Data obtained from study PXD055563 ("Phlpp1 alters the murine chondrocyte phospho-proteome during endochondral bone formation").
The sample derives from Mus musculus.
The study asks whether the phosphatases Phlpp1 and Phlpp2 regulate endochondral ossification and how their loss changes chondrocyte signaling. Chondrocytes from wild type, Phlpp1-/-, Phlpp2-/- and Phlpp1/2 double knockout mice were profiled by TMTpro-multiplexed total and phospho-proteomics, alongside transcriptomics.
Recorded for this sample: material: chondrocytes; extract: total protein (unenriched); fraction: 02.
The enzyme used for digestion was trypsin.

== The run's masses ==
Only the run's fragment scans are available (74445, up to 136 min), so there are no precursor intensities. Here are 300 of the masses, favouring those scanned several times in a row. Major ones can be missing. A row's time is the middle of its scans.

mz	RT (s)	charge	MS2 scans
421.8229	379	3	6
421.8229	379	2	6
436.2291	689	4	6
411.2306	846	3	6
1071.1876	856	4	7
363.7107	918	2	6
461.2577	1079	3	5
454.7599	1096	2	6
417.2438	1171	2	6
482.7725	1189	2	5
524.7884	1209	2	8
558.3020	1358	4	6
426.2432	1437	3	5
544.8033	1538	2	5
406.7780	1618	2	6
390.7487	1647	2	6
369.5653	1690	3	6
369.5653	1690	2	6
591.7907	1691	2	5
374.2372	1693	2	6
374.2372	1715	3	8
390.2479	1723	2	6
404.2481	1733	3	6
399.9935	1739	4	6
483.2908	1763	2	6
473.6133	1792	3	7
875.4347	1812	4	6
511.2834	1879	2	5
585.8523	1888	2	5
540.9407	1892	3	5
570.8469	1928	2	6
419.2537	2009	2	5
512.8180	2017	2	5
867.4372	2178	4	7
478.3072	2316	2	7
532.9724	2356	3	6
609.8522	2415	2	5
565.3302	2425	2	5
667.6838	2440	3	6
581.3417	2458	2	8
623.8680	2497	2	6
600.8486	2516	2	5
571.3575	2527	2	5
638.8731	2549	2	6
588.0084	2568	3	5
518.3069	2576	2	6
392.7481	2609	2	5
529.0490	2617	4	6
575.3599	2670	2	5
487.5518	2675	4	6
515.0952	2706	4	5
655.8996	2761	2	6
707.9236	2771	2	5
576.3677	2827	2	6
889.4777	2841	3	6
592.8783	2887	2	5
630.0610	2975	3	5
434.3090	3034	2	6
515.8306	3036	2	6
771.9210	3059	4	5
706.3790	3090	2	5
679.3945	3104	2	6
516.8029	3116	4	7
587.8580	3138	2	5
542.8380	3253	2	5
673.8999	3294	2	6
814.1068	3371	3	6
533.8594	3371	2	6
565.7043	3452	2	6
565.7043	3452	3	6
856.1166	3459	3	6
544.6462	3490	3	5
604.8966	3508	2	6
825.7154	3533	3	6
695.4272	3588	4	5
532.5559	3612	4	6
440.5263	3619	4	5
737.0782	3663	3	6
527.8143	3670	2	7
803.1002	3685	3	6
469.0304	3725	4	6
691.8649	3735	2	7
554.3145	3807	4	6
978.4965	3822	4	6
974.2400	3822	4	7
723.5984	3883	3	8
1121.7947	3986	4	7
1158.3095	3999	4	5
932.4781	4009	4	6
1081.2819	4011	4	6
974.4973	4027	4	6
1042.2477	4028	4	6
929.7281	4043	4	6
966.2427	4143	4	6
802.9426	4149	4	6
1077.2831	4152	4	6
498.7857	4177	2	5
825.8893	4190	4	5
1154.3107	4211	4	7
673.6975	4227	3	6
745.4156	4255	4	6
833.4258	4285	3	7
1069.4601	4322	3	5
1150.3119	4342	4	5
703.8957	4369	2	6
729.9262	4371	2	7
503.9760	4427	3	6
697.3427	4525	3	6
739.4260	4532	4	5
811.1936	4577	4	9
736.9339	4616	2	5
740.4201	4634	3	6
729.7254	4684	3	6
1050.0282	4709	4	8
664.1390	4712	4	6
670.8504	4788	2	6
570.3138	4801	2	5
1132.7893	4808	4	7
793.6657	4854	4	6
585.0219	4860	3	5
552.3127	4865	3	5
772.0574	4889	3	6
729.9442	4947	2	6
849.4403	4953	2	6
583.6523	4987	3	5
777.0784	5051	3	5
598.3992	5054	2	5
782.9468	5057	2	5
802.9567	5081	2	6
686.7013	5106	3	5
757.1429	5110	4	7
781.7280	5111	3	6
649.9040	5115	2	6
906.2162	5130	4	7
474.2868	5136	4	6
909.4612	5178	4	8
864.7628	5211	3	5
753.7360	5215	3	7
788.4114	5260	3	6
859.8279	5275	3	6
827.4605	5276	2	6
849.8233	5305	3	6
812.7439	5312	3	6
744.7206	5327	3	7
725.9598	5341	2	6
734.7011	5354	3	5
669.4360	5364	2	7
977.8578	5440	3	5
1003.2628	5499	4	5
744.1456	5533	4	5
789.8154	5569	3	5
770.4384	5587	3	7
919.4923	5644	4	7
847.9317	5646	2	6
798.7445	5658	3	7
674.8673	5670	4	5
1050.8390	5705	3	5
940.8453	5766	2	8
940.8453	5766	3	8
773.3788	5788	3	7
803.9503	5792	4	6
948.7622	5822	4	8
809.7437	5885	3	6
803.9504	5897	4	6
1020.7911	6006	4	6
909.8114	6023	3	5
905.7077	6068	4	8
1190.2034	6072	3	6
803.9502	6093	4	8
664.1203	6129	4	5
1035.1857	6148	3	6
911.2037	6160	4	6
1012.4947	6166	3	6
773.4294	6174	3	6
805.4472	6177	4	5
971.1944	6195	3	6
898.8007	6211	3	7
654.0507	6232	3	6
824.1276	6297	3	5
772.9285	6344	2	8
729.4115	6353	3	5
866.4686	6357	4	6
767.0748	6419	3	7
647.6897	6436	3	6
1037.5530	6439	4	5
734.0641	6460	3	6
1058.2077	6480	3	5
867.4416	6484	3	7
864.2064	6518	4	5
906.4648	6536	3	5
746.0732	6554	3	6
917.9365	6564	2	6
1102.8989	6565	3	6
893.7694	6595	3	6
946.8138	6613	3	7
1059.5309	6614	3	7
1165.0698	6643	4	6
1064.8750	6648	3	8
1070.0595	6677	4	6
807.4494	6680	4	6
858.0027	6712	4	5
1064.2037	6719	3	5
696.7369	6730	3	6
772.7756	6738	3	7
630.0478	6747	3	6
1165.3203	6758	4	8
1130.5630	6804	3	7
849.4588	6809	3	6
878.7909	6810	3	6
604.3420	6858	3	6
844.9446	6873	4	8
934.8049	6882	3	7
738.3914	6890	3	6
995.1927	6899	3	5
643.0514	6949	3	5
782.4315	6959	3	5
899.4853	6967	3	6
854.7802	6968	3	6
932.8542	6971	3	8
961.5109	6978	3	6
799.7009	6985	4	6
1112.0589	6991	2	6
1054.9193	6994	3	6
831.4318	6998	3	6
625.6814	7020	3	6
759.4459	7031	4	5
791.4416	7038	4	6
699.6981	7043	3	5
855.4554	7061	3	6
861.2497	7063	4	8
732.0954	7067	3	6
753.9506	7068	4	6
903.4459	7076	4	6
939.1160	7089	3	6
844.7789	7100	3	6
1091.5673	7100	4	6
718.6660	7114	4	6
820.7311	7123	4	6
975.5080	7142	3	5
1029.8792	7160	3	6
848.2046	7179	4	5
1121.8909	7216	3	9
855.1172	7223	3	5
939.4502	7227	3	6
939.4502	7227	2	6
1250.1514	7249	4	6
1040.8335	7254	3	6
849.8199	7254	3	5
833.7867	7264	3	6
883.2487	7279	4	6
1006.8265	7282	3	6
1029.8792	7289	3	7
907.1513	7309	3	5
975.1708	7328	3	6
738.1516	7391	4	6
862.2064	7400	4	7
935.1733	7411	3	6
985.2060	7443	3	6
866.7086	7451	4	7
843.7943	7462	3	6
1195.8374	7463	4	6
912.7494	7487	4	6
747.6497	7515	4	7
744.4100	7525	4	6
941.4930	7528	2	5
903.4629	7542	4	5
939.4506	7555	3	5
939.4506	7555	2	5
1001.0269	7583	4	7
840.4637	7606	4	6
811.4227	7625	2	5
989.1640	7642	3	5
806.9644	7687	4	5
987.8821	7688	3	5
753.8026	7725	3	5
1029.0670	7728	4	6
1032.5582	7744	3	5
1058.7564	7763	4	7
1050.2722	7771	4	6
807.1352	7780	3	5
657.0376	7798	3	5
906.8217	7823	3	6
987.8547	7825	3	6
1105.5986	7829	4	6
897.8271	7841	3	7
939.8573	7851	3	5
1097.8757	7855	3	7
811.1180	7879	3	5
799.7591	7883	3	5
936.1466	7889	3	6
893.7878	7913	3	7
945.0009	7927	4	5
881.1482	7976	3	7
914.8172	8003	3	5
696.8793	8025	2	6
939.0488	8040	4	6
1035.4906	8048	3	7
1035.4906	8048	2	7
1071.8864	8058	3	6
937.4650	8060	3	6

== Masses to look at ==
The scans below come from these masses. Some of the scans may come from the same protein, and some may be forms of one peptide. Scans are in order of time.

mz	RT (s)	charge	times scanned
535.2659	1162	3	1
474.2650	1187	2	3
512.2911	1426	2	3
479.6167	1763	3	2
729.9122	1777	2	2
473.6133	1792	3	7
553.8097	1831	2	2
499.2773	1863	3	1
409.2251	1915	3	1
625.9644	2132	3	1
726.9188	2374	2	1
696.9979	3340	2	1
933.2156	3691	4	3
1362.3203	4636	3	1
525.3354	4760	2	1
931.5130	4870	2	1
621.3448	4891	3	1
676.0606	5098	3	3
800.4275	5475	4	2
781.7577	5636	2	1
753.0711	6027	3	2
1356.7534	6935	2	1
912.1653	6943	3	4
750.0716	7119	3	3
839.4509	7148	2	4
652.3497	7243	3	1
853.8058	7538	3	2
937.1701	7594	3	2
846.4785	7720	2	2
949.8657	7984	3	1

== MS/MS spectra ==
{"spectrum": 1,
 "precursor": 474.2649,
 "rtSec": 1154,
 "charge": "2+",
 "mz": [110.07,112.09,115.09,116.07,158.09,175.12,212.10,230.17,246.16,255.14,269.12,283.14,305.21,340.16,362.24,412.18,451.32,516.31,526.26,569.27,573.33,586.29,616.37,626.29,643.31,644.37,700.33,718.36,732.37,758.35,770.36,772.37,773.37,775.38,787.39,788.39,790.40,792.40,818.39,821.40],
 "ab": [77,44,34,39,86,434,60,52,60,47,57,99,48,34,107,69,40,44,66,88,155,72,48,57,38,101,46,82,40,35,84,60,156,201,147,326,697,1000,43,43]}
Candidates, best first:
1) (+304.21)-GPGGAER	almost certain
From: Deoxynucleotidyltransferase terminal-interacting protein 1 (Dnttip1, Q99LB0)
Fragment annotation: 175.12 = y1, 586.29 = y6, 362.24 = b1, 516.31 = b3, 573.33 = b4, 644.37 = b5, 158.09 = y1-NH3, 569.27 = y6-NH3, 616.37 = a5, 212.10 = PGG internal, 283.14 = PGGA internal, 412.18 = PGGAE internal, 112.09 = immonium R-NH3, 305.21 = cleaved tag

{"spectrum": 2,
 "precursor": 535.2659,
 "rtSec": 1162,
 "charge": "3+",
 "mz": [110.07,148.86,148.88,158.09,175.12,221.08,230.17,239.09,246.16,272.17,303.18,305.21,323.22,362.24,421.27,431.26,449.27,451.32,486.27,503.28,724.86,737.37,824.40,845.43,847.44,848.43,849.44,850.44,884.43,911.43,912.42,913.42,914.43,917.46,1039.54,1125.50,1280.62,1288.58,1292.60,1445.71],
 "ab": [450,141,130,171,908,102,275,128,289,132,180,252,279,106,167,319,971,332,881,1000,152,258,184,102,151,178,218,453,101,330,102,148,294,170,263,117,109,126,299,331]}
Candidates, best first:
1) (+304.21)-GSPM(+15.99)SSGGHPVDR	almost certain
From: Uncharacterized protein FLJ45252 homolog (Q6PIU9)
Fragment annotation: 175.12 = y1, 486.27 = y4, 737.37 = y7, 824.40 = y8, 911.43 = y9, 362.24 = b1, 449.27 = b2, 158.09 = y1-NH3, 431.26 = b2-H2O, 917.46 = b8-CH4SO, 421.27 = a2, 110.07 = immonium H, 305.21 = cleaved tag

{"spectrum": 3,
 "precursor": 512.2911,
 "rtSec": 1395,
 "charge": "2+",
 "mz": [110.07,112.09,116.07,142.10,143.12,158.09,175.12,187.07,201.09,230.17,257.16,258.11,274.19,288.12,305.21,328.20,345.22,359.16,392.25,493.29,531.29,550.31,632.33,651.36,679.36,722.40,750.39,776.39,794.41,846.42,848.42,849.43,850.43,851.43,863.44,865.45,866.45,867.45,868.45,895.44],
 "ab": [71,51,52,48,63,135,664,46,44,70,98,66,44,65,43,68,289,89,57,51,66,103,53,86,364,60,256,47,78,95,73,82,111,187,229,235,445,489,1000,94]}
Candidates, best first:
1) (+304.21)-STGEAVR	almost certain
From: T-complex protein 1 subunit alpha (Tcp1, P11983)
Fragment annotation: 175.12 = y1, 274.19 = y2, 345.22 = y3, 531.29 = y5, 632.33 = y6, 392.25 = b1, 493.29 = b2, 550.31 = b3, 679.36 = b4, 750.39 = b5, 158.09 = y1-NH3, 257.16 = y2-NH3, 328.20 = y3-NH3, 651.36 = a4, 722.40 = a5, 258.11 = GEA internal, 288.12 = TGE internal, 359.16 = TGEA internal, 112.09 = immonium R-NH3, 305.21 = cleaved tag

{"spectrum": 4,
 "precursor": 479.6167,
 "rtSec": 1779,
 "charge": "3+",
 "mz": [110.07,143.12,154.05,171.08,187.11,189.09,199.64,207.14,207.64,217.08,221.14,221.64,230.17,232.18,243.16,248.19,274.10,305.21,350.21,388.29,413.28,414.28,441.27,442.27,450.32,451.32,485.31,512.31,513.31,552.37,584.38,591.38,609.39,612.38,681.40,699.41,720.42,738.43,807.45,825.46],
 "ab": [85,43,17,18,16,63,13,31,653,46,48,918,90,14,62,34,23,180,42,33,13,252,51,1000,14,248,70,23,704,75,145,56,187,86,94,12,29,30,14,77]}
Candidates, best first:
1) (+304.21)-HAVSEGTK(+304.21)	almost certain
From: Histone H2B type 1-C/E/G (H2bc4, Q6ZWY9) (or a close relative)
Fragment annotation: 451.32 = y1, 552.37 = y2, 609.39 = y3, 738.43 = y4, 825.46 = y5, 442.27 = b1, 221.64 = b1^2, 513.31 = b2, 612.38 = b3, 699.41 = b4, 350.21 = b4^2, 591.38 = y3-H2O, 720.42 = y4-H2O, 807.45 = y5-H2O, 681.40 = b4-H2O, 414.28 = a1, 485.31 = a2, 584.38 = a3, 187.11 = VS internal, 189.09 = SE-CO internal, 217.08 = SE internal, 274.10 = SEG internal, 110.07 = immonium H, 305.21 = cleaved tag

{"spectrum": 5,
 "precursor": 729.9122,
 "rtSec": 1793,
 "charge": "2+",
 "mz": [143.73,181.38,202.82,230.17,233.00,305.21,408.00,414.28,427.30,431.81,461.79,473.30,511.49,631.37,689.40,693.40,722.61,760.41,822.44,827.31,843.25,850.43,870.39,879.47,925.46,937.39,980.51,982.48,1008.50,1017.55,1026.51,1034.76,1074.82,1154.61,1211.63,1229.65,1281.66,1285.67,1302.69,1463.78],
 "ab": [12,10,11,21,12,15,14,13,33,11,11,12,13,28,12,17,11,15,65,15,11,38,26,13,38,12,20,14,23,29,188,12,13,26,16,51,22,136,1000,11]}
Candidates, best first:
1) (+304.21)-HAVSEGTK(+304.21) with a sodium ion in place of a proton (+21.982 Da) (unlocalised)	about even
From: Histone H2B type 1-C/E/G (H2bc4, Q6ZWY9) (or a close relative), if the peptide is right
Fragment annotation: 760.41 = y4, 1017.55 = y7, 850.43 = b5, 1008.50 = b7, 414.28 = a1, 822.44 = a5, 980.51 = a7, 305.21 = cleaved tag

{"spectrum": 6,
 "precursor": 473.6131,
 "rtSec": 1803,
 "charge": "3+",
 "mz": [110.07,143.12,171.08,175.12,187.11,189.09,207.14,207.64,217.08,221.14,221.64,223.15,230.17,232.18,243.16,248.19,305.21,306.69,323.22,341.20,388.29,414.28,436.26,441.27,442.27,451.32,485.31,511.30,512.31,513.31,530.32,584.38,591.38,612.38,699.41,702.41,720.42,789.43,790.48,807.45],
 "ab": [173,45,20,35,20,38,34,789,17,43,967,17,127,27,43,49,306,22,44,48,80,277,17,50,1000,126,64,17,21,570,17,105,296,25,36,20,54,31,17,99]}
Relative to scan 4, the neutral mass is about 18.01 Da lighter. The peaks in common include scan 4's b1, b1^2, b2, b3, b4 and y1. Shifted by that mass: that scan's y3 to 591.38, y4 to 720.42, y5 to 807.45.
Candidates, best first:
1) (+304.21)-HAVSEGT(-18.01)K(+304.21)	highly likely
From: Histone H2B type 1-C/E/G (H2bc4, Q6ZWY9) (or a close relative)
Fragment annotation: 451.32 = y1, 591.38 = y3, 720.42 = y4, 807.45 = y5, 442.27 = b1, 221.64 = b1^2, 513.31 = b2, 612.38 = b3, 306.69 = b3^2, 699.41 = b4, 702.41 = y4-H2O, 341.20 = b4-H2O^2, 414.28 = a1, 485.31 = a2, 584.38 = a3, 187.11 = VS internal, 189.09 = SE-CO internal, 217.08 = SE internal, 110.07 = immonium H, 305.21 = cleaved tag

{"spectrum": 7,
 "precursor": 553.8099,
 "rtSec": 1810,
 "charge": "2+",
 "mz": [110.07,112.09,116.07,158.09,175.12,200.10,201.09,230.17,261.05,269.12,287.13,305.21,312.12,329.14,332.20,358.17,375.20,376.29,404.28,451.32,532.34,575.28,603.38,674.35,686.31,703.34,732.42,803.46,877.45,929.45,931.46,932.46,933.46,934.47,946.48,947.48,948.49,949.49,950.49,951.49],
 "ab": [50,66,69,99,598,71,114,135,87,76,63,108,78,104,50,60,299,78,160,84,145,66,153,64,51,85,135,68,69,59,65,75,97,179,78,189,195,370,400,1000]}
Candidates, best first:
1) (+304.21)-VQAEAER	almost certain
From: Beclin-1 (Becn1, O88597)
Fragment annotation: 175.12 = y1, 375.20 = y3, 575.28 = y5, 703.34 = y6, 404.28 = b1, 532.34 = b2, 603.38 = b3, 732.42 = b4, 803.46 = b5, 158.09 = y1-NH3, 287.13 = y2-NH3, 358.17 = y3-NH3, 686.31 = y6-NH3, 376.29 = a1, 329.14 = QAE internal, 112.09 = immonium R-NH3, 305.21 = cleaved tag

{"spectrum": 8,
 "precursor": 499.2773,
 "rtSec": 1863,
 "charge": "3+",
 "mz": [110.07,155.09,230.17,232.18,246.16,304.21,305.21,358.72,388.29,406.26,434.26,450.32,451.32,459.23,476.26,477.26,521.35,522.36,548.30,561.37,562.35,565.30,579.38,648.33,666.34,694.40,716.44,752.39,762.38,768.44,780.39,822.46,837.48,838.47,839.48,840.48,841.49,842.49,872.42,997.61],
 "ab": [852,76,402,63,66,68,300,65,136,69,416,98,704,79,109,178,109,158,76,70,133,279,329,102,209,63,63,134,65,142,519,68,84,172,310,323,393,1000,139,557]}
Candidates, best first:
1) (+304.21)-EMTNHQK(+304.21)	almost certain
From: Kinesin-1 heavy chain (Kif5b, Q61768)
Fragment annotation: 451.32 = y1, 579.38 = y2, 716.44 = y3, 358.72 = y3^2, 434.26 = b1, 565.30 = b2, 666.34 = b3, 780.39 = b4, 459.23 = b5^2, 561.37 = y2-H2O, 562.35 = y2-NH3, 648.33 = b3-H2O, 762.38 = b4-H2O, 406.26 = a1, 752.39 = a4, 110.07 = immonium H, 305.21 = cleaved tag

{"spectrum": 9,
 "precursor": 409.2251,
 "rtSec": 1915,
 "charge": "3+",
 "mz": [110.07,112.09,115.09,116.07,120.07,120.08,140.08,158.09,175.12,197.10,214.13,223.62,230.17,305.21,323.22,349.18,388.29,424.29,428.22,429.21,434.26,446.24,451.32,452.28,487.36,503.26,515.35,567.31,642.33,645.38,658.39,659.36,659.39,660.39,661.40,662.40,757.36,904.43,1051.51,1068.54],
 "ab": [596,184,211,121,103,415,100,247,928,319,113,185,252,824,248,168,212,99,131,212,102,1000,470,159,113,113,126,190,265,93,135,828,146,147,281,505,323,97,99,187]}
Candidates, best first:
1) (+304.21)-FDGRPSSR	almost certain
From: Kin of IRRE-like protein 1 (Kirrel1, Q80W68)
Fragment annotation: 175.12 = y1, 349.18 = y3, 446.24 = y4, 223.62 = y4^2, 659.36 = y6, 452.28 = b1, 567.31 = b2, 158.09 = y1-NH3, 428.22 = y4-H2O, 429.21 = y4-NH3, 642.33 = y6-NH3, 757.36 = y7-NH3, 424.29 = a1, 214.13 = GR internal, 112.09 = immonium R-NH3, 120.08 = immonium F, 305.21 = cleaved tag

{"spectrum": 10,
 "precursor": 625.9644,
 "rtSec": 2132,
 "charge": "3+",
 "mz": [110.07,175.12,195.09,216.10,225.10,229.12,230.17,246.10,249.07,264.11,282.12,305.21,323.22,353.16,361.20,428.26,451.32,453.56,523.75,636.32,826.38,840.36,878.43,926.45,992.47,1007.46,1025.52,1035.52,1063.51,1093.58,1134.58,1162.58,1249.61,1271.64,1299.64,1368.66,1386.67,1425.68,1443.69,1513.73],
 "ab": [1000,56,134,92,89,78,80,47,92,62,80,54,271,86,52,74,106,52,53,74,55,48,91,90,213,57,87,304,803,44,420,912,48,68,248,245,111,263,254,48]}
Candidates, best first:
1) (+304.21)-HGSYENAVHSGALDD	almost certain
From: T-complex protein 1 subunit alpha (Tcp1, P11983)
Fragment annotation: 249.07 = y2, 878.43 = b5, 992.47 = b6, 1063.51 = b7, 1162.58 = b8, 1299.64 = b9, 1386.67 = b10, 1443.69 = b11, 523.75 = b7-NH3^2, 1368.66 = b10-H2O, 1425.68 = b11-H2O, 1035.52 = a7, 1134.58 = a8, 1271.64 = a9, 216.10 = SGA internal, 225.10 = HS internal, 229.12 = LD internal, 264.11 = HSG-H2O internal, 282.12 = HSG internal, 353.16 = HSGA internal, 110.07 = immonium H, 305.21 = cleaved tag

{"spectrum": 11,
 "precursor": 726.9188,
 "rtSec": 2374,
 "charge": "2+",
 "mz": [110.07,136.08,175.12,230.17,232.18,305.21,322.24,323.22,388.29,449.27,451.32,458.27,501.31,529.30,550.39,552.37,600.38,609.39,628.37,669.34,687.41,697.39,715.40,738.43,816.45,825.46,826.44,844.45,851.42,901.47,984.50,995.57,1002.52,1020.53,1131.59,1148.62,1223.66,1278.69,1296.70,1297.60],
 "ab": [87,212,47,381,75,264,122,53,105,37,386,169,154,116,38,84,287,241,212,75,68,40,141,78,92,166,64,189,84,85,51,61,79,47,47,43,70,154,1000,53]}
Relative to scan 4, the neutral mass is about 15.99 Da heavier. Recurring here: that scan's y1, y2, y3, y4 and y5. Moved by the same mass: scan 4's b1 to 458.27, b2 to 529.30, b3 to 628.37, b4 to 715.40.
Candidates, best first:
1) (+304.21)-H(+15.99)AVSEGTK(+304.21)	highly likely
From: Histone H2B type 1-C/E/G (H2bc4, Q6ZWY9) (or a close relative)
Fragment annotation: 451.32 = y1, 552.37 = y2, 609.39 = y3, 738.43 = y4, 825.46 = y5, 995.57 = y7, 458.27 = b1, 529.30 = b2, 628.37 = b3, 715.40 = b4, 844.45 = b5, 901.47 = b6, 1002.52 = b7, 697.39 = b4-H2O, 826.44 = b5-H2O, 984.50 = b7-H2O, 501.31 = a2, 600.38 = a3, 687.41 = a4, 816.45 = a5, 110.07 = immonium H, 305.21 = cleaved tag

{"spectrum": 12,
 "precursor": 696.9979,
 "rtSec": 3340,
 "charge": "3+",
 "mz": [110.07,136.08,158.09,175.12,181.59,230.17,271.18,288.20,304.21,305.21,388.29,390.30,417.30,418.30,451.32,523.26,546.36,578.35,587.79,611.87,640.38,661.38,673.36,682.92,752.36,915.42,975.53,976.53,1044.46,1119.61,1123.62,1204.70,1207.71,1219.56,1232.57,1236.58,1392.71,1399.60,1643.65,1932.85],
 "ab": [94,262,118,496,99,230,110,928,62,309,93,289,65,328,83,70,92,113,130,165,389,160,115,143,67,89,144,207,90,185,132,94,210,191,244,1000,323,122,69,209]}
Candidates, best first:
1) (+304.21)-RDNPEEEYGYEDLR	highly likely
From: HBS1-like protein (Hbs1l, Q69ZS7)
Fragment annotation: 175.12 = y1, 288.20 = y2, 752.36 = y6, 915.42 = y7, 1044.46 = y8, 1399.60 = y11, 523.26 = b6^2, 587.79 = b7^2, 158.09 = y1-NH3, 271.18 = y2-NH3, 673.36 = b3-NH3, 136.08 = immonium Y, 305.21 = cleaved tag

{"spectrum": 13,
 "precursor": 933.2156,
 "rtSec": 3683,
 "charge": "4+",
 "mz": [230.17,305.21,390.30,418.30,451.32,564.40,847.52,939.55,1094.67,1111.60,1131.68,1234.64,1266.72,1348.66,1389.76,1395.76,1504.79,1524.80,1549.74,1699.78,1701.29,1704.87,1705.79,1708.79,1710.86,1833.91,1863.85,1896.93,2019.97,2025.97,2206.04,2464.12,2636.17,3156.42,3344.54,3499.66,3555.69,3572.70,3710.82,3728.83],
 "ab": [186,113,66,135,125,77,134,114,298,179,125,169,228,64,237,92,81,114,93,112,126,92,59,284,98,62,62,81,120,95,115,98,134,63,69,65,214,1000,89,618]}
Candidates, best first:
1) (+304.21)-IK(+304.21)EDGDEEGEGEEAEDEEQRGPELK(+304.21)	almost certain
From: Transcription elongation factor SPT6 (Supt6h, Q62383)
Fragment annotation: 451.32 = y1, 564.40 = y2, 847.52 = y5, 1131.68 = y7, 1389.76 = y9, 1504.79 = y10, 1704.87 = y12, 1833.91 = y13, 2019.97 = y15, 2206.04 = y17, 2464.12 = y19, 2636.17 = y21, 418.30 = b1, 1094.67 = b4, 1266.72 = b6, 1395.76 = b7, 1524.80 = b8, 1710.86 = b10, 1896.93 = b12, 2025.97 = b13, 390.30 = a1, 305.21 = cleaved tag

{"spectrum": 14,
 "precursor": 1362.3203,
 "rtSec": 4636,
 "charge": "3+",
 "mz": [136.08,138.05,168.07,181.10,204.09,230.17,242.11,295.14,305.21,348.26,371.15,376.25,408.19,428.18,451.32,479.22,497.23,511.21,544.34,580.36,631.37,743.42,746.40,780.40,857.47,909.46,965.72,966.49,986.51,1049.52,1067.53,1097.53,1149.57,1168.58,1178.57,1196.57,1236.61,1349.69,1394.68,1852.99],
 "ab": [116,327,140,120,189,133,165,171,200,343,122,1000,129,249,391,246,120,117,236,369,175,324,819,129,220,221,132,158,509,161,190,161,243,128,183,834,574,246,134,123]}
Candidates, best first:
1) (+304.21)-APASDYGTEPTPSGPSAPGGTDTTSQLSYENYEK(+304.21) isolated at M+1	almost certain
From: Kin of IRRE-like protein 1 (Kirrel1, Q80W68)
Fragment annotation: 451.32 = y1, 580.36 = y2, 743.42 = y3, 857.47 = y4, 986.51 = y5, 1149.57 = y6, 1236.61 = y7, 1349.69 = y8, 1097.53 = y17^2, 376.25 = b1, 544.34 = b3, 631.37 = b4, 746.40 = b5, 909.46 = b6, 966.49 = b7, 1067.53 = b8, 1196.57 = b9, 1394.68 = b11, 1049.52 = b8-H2O, 1178.57 = b9-H2O, 348.26 = a1, 1168.58 = a9, 242.11 = PSG internal, 371.15 = PASD internal, 428.18 = PGGTD internal, 497.23 = PSGPSA internal, 136.08 = immonium Y, 305.21 = cleaved tag

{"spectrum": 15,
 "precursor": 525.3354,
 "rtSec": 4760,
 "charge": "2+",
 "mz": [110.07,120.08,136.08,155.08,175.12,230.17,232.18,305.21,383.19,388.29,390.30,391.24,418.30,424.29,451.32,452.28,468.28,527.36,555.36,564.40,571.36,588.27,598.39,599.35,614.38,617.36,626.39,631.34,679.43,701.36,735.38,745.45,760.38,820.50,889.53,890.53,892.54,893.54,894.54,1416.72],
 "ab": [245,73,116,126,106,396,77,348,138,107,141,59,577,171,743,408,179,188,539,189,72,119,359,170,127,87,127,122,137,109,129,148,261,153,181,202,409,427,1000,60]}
Candidates, best first: unassigned

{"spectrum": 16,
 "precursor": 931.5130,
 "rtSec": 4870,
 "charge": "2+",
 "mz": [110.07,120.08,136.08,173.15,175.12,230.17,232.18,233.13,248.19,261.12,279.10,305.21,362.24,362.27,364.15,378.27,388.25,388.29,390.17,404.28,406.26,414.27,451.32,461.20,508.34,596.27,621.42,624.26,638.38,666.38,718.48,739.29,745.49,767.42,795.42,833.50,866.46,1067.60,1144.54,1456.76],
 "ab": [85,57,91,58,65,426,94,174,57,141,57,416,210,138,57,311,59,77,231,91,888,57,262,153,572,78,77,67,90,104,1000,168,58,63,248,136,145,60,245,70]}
Candidates, best first:
1) (+304.21)-TPYEAYDPIGK(+304.21)	almost certain
From: Kin of IRRE-like protein 1 (Kirrel1, Q80W68)
Fragment annotation: 451.32 = y1, 508.34 = y2, 621.42 = y3, 718.48 = y4, 833.50 = y5, 1067.60 = y7, 1456.76 = y10, 406.26 = b1, 666.38 = b3, 795.42 = b4, 866.46 = b5, 1144.54 = b7, 378.27 = a1, 638.38 = a3, 767.42 = a4, 233.13 = PY-CO internal, 261.12 = PY internal, 279.10 = YD internal, 364.15 = YEA internal, 390.17 = PYE internal, 461.20 = PYEA internal, 624.26 = PYEAY internal, 739.29 = PYEAYD internal, 136.08 = immonium Y, 305.21 = cleaved tag

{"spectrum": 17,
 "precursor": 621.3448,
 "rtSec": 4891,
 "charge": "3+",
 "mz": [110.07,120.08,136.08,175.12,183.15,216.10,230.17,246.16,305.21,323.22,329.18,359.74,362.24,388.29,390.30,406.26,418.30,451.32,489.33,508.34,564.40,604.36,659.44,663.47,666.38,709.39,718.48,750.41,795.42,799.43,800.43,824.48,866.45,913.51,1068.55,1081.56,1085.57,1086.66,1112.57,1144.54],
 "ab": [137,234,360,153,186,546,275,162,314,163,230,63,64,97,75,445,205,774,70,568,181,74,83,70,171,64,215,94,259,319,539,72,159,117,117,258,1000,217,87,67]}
Same neutral mass as scan 16, in a different charge state and at about the same time. Shared peaks include scan 16's b1, b3, b4, b5, b7, y1, y2 and y4.
Candidates, best first:
1) (+304.21)-TPYEAYDPIGK(+304.21)	almost certain
From: Kin of IRRE-like protein 1 (Kirrel1, Q80W68)
Fragment annotation: 451.32 = y1, 508.34 = y2, 718.48 = y4, 359.74 = y4^2, 406.26 = b1, 666.38 = b3, 795.42 = b4, 866.45 = b5, 1144.54 = b7, 136.08 = immonium Y, 305.21 = cleaved tag

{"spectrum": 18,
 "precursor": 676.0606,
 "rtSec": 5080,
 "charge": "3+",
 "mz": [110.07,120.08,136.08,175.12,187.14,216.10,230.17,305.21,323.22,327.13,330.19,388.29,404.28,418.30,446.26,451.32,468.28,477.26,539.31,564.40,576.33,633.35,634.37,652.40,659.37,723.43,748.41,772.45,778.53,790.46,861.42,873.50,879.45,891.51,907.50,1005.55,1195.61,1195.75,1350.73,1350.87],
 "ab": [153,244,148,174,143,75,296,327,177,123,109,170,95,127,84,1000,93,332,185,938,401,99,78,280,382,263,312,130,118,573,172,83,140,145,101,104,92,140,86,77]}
Candidates, best first:
1) (+304.21)-GDVTITNDGATILK(+304.21)	almost certain
From: T-complex protein 1 subunit alpha (Tcp1, P11983) (or a close relative)
Fragment annotation: 451.32 = y1, 564.40 = y2, 778.53 = y4, 477.26 = b2, 576.33 = b3, 790.46 = b5, 891.51 = b6, 1005.55 = b7, 659.37 = b4-H2O, 772.45 = b5-H2O, 873.50 = b6-H2O, 216.10 = TN internal, 305.21 = cleaved tag

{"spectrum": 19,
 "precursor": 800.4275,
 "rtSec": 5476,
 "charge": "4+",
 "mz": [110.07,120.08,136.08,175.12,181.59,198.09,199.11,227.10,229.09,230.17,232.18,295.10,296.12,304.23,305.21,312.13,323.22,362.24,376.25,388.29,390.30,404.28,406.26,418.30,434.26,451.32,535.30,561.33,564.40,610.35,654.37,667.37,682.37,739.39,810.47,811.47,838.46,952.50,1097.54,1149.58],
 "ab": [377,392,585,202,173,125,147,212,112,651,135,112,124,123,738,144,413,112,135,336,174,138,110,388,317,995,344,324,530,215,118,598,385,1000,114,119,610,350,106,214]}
Candidates, best first: no peptide assigned

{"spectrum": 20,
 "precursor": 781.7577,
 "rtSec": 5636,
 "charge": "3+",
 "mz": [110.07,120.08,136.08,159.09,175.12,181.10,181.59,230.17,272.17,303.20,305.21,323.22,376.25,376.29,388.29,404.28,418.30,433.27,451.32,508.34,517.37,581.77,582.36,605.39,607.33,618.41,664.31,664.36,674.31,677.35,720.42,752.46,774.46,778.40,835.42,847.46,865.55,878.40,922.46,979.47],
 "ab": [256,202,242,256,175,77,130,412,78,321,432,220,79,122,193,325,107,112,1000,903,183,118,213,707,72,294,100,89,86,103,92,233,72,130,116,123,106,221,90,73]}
Candidates, best first:
1) (+304.21)-SSGAGGGGSGGSGAGGLIGLMK(+304.21)	highly likely
From: E3 ubiquitin-protein ligase CBL (Cbl, P22682)
Fragment annotation: 451.32 = y1, 582.36 = y2, 752.46 = y4, 865.55 = y5, 607.33 = b4, 664.36 = b5, 778.40 = b7, 835.42 = b8, 922.46 = b9, 979.47 = b10, 305.21 = cleaved tag

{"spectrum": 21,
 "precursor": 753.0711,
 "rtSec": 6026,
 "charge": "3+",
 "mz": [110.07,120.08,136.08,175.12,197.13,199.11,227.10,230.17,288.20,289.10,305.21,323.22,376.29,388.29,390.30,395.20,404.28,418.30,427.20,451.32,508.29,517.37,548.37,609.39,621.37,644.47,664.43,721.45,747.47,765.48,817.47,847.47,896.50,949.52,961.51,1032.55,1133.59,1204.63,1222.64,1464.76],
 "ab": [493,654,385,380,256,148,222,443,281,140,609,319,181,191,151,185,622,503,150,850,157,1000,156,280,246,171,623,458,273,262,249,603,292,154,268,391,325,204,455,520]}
Candidates, best first:
1) (+304.21)-VIFTC(+57.02)QATANPEILGYR	almost certain
From: Kin of IRRE-like protein 1 (Kirrel1, Q80W68)
Fragment annotation: 175.12 = y1, 395.20 = y3, 508.29 = y4, 621.37 = y5, 847.47 = y7, 961.51 = y8, 1032.55 = y9, 1133.59 = y10, 1204.63 = y11, 404.28 = b1, 517.37 = b2, 664.43 = b3, 765.48 = b4, 747.47 = b4-H2O, 376.29 = a1, 199.11 = PE-CO internal, 227.10 = PE internal, 289.10 = C(+57.02)Q internal, 120.08 = immonium F, 136.08 = immonium Y, 305.21 = cleaved tag

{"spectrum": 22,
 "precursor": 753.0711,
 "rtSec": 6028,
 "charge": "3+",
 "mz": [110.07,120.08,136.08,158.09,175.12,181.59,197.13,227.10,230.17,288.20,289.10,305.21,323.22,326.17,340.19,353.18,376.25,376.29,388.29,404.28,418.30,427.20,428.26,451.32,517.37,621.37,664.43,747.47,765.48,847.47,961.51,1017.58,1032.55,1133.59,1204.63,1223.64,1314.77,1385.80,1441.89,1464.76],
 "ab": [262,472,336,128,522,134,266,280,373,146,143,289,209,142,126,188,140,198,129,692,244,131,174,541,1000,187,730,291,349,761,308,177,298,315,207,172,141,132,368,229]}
Same precursor as scan 21 and at about the same time. Recurring here: that scan's b4, y1, y5, y7, y8, y9, y10 and y11.
Candidates, best first:
1) (+304.21)-VIFTC(+57.02)QATANPEILGYR	almost certain
From: Kin of IRRE-like protein 1 (Kirrel1, Q80W68)
Fragment annotation: 175.12 = y1, 621.37 = y5, 847.47 = y7, 961.51 = y8, 1032.55 = y9, 1133.59 = y10, 1204.63 = y11, 404.28 = b1, 517.37 = b2, 664.43 = b3, 765.48 = b4, 158.09 = y1-NH3, 747.47 = b4-H2O, 376.29 = a1, 227.10 = PE internal, 289.10 = C(+57.02)Q internal, 340.19 = PEI internal, 120.08 = immonium F, 136.08 = immonium Y, 305.21 = cleaved tag

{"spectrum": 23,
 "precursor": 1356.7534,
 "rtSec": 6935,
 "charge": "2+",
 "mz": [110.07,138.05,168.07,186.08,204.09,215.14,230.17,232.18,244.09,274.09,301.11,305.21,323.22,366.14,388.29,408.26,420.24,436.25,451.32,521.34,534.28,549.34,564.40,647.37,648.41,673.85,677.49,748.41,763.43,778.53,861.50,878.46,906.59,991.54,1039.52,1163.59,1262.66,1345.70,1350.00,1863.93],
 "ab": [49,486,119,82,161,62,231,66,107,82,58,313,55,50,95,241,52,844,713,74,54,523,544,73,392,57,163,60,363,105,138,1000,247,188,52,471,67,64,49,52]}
Against scan 18, this peptide measures about 686.33 Da heavier. Recurring here: that scan's y1, y2 and y4. Moved by the same mass: scan 18's b2 to 1163.59 (b8 here), b3 to 1262.66 (b9 here).
Candidates, best first:
1) (+304.21)-MLVDDIGDVTITNDGATILK(+304.21)	almost certain
From: T-complex protein 1 subunit alpha (Tcp1, P11983)
Fragment annotation: 451.32 = y1, 564.40 = y2, 677.49 = y3, 778.53 = y4, 906.59 = y6, 436.25 = b1, 549.34 = b2, 648.41 = b3, 763.43 = b4, 878.46 = b5, 991.54 = b6, 1163.59 = b8, 1262.66 = b9, 1863.93 = b15, 1345.70 = b10-H2O, 408.26 = a1, 521.34 = a2, 215.14 = TI internal, 244.09 = DGA internal, 305.21 = cleaved tag

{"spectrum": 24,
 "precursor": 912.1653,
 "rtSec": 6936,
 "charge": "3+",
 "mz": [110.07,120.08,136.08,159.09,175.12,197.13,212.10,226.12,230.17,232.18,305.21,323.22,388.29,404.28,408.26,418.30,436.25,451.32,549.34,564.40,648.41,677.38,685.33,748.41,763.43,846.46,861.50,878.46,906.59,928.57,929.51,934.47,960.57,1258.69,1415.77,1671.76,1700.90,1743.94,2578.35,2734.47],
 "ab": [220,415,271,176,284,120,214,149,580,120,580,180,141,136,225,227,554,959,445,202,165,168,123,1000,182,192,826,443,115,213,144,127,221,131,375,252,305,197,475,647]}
Compared with scan 23, this peptide measures about 21.98 Da heavier. Shared peaks include scan 23's b1, b2, b3, b4, b5, y1, y2 and y6.
Candidates, best first:
1) (+304.21)-MLVDDIGDVTITNDGATILK(+304.21) with a sodium ion in place of a proton (+21.982 Da) (unlocalised)	highly likely
From: T-complex protein 1 subunit alpha (Tcp1, P11983)
Fragment annotation: 451.32 = y1, 564.40 = y2, 906.59 = y6, 1258.69 = y9, 1743.94 = y14, 436.25 = b1, 549.34 = b2, 648.41 = b3, 763.43 = b4, 878.46 = b5, 408.26 = a1, 2734.47 = precursor, 305.21 = cleaved tag

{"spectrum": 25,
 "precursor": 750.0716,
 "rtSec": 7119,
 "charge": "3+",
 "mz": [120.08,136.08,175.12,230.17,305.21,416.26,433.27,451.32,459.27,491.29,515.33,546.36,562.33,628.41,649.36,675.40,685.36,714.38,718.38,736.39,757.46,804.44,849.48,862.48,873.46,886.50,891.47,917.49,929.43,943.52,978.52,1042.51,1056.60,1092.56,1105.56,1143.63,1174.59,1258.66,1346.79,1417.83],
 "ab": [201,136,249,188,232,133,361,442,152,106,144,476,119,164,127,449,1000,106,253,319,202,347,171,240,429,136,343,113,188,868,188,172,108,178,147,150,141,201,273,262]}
Candidates, best first:
1) (+304.21)-QLEESVDSLGEELVQLR	almost certain
From: Kinesin-1 heavy chain (Kif5b, Q61768)
Fragment annotation: 175.12 = y1, 416.26 = y3, 515.33 = y4, 628.41 = y5, 757.46 = y6, 886.50 = y7, 943.52 = y8, 1056.60 = y9, 1143.63 = y10, 1258.66 = y11, 433.27 = b1, 546.36 = b2, 675.40 = b3, 804.44 = b4, 891.47 = b5, 1105.56 = b7, 873.46 = b5-H2O, 1174.59 = b8-H2O, 305.21 = cleaved tag
Likely also present: (+304.21)-WASSLENLLEDPEGVQR, charge 3, m/z 749.72; its peaks: 459.27 = y4, 562.33 = b2, 649.36 = b3, 685.36 = y6, 736.39 = b4, 849.48 = b5, 929.43 = y8, 978.52 = b6, 1042.51 = y9, 1092.56 = b7

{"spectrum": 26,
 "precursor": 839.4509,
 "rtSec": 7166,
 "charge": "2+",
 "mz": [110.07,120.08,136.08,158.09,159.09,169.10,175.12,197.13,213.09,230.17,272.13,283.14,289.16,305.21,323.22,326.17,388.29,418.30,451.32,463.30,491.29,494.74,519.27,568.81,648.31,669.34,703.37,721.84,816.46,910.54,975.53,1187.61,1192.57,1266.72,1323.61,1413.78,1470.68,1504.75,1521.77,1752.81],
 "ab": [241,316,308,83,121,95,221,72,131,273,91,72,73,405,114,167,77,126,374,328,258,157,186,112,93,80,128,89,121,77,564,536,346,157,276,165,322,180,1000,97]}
Candidates, best first:
1) (+304.21)-WPDLLTEMVNR	almost certain
From: Exportin-2 (Cse1l, Q9ERK4)
Fragment annotation: 175.12 = y1, 289.16 = y2, 519.27 = y4, 648.31 = y5, 975.53 = y8, 1187.61 = y10, 491.29 = b1, 703.37 = b3, 816.46 = b4, 158.09 = y1-NH3, 272.13 = y2-NH3, 463.30 = a1, 326.17 = PDL internal, 669.34 = PDLLTE internal, 159.09 = immonium W, 305.21 = cleaved tag
Likely also present: (+304.21)-GYGPDGHFGMFPANYVELIE, charge 3, m/z 839.74; its peaks: 1192.57 = b9, 1323.61 = b10, 1470.68 = b11, 1752.81 = b14

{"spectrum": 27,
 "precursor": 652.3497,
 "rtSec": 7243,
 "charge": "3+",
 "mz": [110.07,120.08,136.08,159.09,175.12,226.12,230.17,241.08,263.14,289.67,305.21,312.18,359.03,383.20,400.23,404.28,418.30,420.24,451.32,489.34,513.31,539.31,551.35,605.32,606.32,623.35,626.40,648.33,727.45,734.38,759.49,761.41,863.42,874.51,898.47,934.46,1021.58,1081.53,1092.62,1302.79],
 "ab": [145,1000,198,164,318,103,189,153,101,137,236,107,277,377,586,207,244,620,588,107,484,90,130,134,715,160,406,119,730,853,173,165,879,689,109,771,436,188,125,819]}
Candidates, best first:
1) (+304.21)-DWQEAFFTILPQR	almost certain
From: tRNA methyltransferase 10 homolog A (Trmt10a, Q8C1Z8)
Fragment annotation: 175.12 = y1, 400.23 = y3, 513.31 = y4, 626.40 = y5, 727.45 = y6, 874.51 = y7, 1021.58 = y8, 1092.62 = y9, 420.24 = b1, 606.32 = b2, 734.38 = b3, 863.42 = b4, 934.46 = b5, 1081.53 = b6, 383.20 = y3-NH3, 226.12 = PQ internal, 120.08 = immonium F, 159.09 = immonium W, 305.21 = cleaved tag

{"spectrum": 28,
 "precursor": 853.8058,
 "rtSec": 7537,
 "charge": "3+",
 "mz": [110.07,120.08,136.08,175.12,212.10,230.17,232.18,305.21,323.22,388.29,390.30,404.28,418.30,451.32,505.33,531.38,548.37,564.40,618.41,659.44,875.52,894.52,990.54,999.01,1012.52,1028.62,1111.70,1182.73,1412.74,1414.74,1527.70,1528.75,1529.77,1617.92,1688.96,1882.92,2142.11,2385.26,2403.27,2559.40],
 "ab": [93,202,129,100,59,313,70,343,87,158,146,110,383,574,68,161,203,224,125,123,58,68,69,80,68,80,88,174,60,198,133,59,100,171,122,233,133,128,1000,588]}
Candidates, best first: none found

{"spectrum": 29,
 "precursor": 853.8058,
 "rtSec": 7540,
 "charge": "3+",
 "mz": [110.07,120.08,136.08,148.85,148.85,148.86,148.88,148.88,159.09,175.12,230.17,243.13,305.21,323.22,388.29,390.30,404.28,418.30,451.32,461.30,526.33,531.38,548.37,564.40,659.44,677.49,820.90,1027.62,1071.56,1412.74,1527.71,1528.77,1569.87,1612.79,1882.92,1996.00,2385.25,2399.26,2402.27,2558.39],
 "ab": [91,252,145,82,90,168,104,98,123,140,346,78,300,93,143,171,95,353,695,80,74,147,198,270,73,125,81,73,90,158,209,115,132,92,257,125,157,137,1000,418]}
Candidates, best first:
1) (+304.21)-LLQTDDEEEAGLLELLK(+304.21) with a sodium ion in place of a proton (+21.982 Da); the site is not settled	highly likely
From: Exportin-2 (Cse1l, Q9ERK4)
Fragment annotation: 451.32 = y1, 564.40 = y2, 677.49 = y3, 1569.87 = y11, 1071.56 = y16^2, 418.30 = b1, 531.38 = b2, 659.44 = b3, 1527.71 = b11, 1882.92 = b14, 1996.00 = b15, 390.30 = a1, 305.21 = cleaved tag

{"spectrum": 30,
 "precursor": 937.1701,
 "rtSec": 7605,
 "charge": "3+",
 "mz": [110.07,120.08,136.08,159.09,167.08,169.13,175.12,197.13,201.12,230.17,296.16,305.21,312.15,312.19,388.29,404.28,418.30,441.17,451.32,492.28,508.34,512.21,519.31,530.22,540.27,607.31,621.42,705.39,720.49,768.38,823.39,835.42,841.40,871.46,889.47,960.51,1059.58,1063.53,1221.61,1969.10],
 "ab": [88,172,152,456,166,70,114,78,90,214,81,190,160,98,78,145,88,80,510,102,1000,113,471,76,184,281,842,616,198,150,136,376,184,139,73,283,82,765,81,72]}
Candidates, best first: unidentified

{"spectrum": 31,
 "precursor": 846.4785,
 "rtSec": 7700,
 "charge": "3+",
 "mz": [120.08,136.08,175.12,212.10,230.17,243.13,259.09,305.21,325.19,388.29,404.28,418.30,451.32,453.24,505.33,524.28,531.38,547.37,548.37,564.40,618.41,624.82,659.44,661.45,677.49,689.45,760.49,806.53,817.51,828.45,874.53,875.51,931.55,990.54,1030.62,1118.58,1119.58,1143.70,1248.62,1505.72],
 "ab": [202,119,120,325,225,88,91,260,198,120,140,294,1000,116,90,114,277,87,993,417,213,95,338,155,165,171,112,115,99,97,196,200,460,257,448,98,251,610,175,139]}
Relative to scan 29, the neutral mass is about 21.98 Da lighter. The peaks in common include scan 29's b1, b2, b3, y1, y2 and y3. Shifted by that mass: that scan's b11 to 1505.72.
Candidates, best first:
1) (+304.21)-LLQTDDEEEAGLLELLK(+304.21)	almost certain
From: Exportin-2 (Cse1l, Q9ERK4)
Fragment annotation: 451.32 = y1, 564.40 = y2, 677.49 = y3, 806.53 = y4, 418.30 = b1, 531.38 = b2, 659.44 = b3, 760.49 = b4, 875.51 = b5, 990.54 = b6, 1119.58 = b7, 1248.62 = b8, 1505.72 = b11, 305.21 = cleaved tag
Likely also present: (+304.21)-VTIAQGGVLPNIQAVLLPK(+304.21), charge 3, m/z 847.20; its peaks: 505.33 = b2, 548.37 = y2, 618.41 = b3, 661.45 = y3, 689.45 = b4, 817.51 = b5, 874.53 = b6, 931.55 = b7, 1030.62 = b8, 1143.70 = b9

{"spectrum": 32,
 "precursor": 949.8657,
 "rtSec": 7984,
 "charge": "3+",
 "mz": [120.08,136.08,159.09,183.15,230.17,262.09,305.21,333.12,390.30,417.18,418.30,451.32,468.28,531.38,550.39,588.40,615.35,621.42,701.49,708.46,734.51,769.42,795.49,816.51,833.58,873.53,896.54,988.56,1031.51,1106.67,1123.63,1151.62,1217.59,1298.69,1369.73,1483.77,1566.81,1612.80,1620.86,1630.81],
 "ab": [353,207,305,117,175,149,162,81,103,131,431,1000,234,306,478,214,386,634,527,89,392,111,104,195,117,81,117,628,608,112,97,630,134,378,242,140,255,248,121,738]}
Candidates, best first:
1) (+304.21)-IIGIN(+0.98)GDYFANM(+15.99)VVDAVLAVK(+304.21)	almost certain
From: T-complex protein 1 subunit alpha (Tcp1, P11983)
Fragment annotation: 451.32 = y1, 550.39 = y2, 621.42 = y3, 734.51 = y4, 833.58 = y5, 418.30 = b1, 531.38 = b2, 588.40 = b3, 701.49 = b4, 816.51 = b5, 873.53 = b6, 988.56 = b7, 1151.62 = b8, 1298.69 = b9, 1369.73 = b10, 1483.77 = b11, 1630.81 = b12, 1566.81 = b12-CH4SO, 1612.80 = b12-H2O, 390.30 = a1, 1123.63 = a8, 262.09 = NM(+15.99) internal, 333.12 = ANM(+15.99) internal, 120.08 = immonium F, 136.08 = immonium Y, 305.21 = cleaved tag

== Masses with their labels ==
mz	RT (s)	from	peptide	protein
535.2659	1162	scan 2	(+304.21)-GSPM(+15.99)SSGGHPVDR	Uncharacterized protein FLJ45252 homolog (Q6PIU9)
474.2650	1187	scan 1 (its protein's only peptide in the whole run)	(+304.21)-GPGGAER	Dnttip1 (rests on one peptide)
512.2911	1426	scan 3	(+304.21)-STGEAVR	Tcp1
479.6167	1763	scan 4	(+304.21)-HAVSEGTK(+304.21)	H2bc4 (or a close relative)
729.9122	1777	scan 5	(+304.21)-HAVSEGTK(+304.21), carrying a sodium ion in place of a proton (+21.982 Da) at an undetermined site (only a guess)	H2bc4 (or a close relative), if the peptide is right
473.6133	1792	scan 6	(+304.21)-HAVSEGT(-18.01)K(+304.21)	H2bc4 (or a close relative)
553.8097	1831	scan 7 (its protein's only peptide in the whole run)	(+304.21)-VQAEAER	Becn1 (rests on one peptide)
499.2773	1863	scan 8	(+304.21)-EMTNHQK(+304.21)	Kif5b
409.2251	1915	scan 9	(+304.21)-FDGRPSSR	Kirrel1
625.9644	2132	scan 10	(+304.21)-HGSYENAVHSGALDD	Tcp1
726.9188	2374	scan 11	(+304.21)-H(+15.99)AVSEGTK(+304.21)	H2bc4 (or a close relative)
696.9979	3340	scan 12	(+304.21)-RDNPEEEYGYEDLR	Hbs1l
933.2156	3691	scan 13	(+304.21)-IK(+304.21)EDGDEEGEGEEAEDEEQRGPELK(+304.21)	Supt6h
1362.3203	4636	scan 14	(+304.21)-APASDYGTEPTPSGPSAPGGTDTTSQLSYENYEK(+304.21) isolated at M+1	Kirrel1
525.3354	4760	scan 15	not assigned	-
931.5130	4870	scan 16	(+304.21)-TPYEAYDPIGK(+304.21)	Kirrel1
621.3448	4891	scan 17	(+304.21)-TPYEAYDPIGK(+304.21)	Kirrel1
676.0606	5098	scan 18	(+304.21)-GDVTITNDGATILK(+304.21)	Tcp1 (or a close relative)
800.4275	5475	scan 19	not assigned	-
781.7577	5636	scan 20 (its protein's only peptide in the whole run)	(+304.21)-SSGAGGGGSGGSGAGGLIGLMK(+304.21)	Cbl (rests on one peptide)
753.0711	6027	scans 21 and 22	(+304.21)-VIFTC(+57.02)QATANPEILGYR	Kirrel1
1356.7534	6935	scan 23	(+304.21)-MLVDDIGDVTITNDGATILK(+304.21)	Tcp1
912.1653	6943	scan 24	(+304.21)-MLVDDIGDVTITNDGATILK(+304.21), carrying a sodium ion in place of a proton (+21.982 Da) at an undetermined site	Tcp1
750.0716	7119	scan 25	(+304.21)-QLEESVDSLGEELVQLR	Kif5b
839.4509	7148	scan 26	(+304.21)-WPDLLTEMVNR	Cse1l
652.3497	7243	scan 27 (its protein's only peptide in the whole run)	(+304.21)-DWQEAFFTILPQR	Trmt10a (rests on one peptide)
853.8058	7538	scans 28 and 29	(+304.21)-LLQTDDEEEAGLLELLK(+304.21) + a sodium ion in place of a proton (+21.982 Da) (site open)	Cse1l
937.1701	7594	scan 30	not assigned	-
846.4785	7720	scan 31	(+304.21)-LLQTDDEEEAGLLELLK(+304.21)	Cse1l
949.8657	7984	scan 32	(+304.21)-IIGIN(+0.98)GDYFANM(+15.99)VVDAVLAVK(+304.21)	Tcp1

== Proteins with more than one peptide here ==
- Scans 3, 10, 18, 23, 24 and 32: 5 peptides of T-complex protein 1 subunit alpha (Tcp1, P11983). These scans cover residues 12-18, 44-63, 160-180 and 542-556 of its 556 residues. 1 of the peptides could also come from a close relative.
- Scans 8 and 25: 2 peptides of Kinesin-1 heavy chain (Kif5b, Q61768). These scans cover residues 542-548 and 659-675 of its 963 residues.
- Scans 9, 14, 16, 17, 21 and 22: 4 peptides of Kin of IRRE-like protein 1 (Kirrel1, Q80W68). These scans cover residues 272-288, 665-672, 688-721 and 751-761 of its 789 residues.
- Scans 26, 29 and 31: 2 peptides of Exportin-2 (Cse1l, Q9ERK4). These scans cover residues 127-137 and 252-268 of its 971 residues.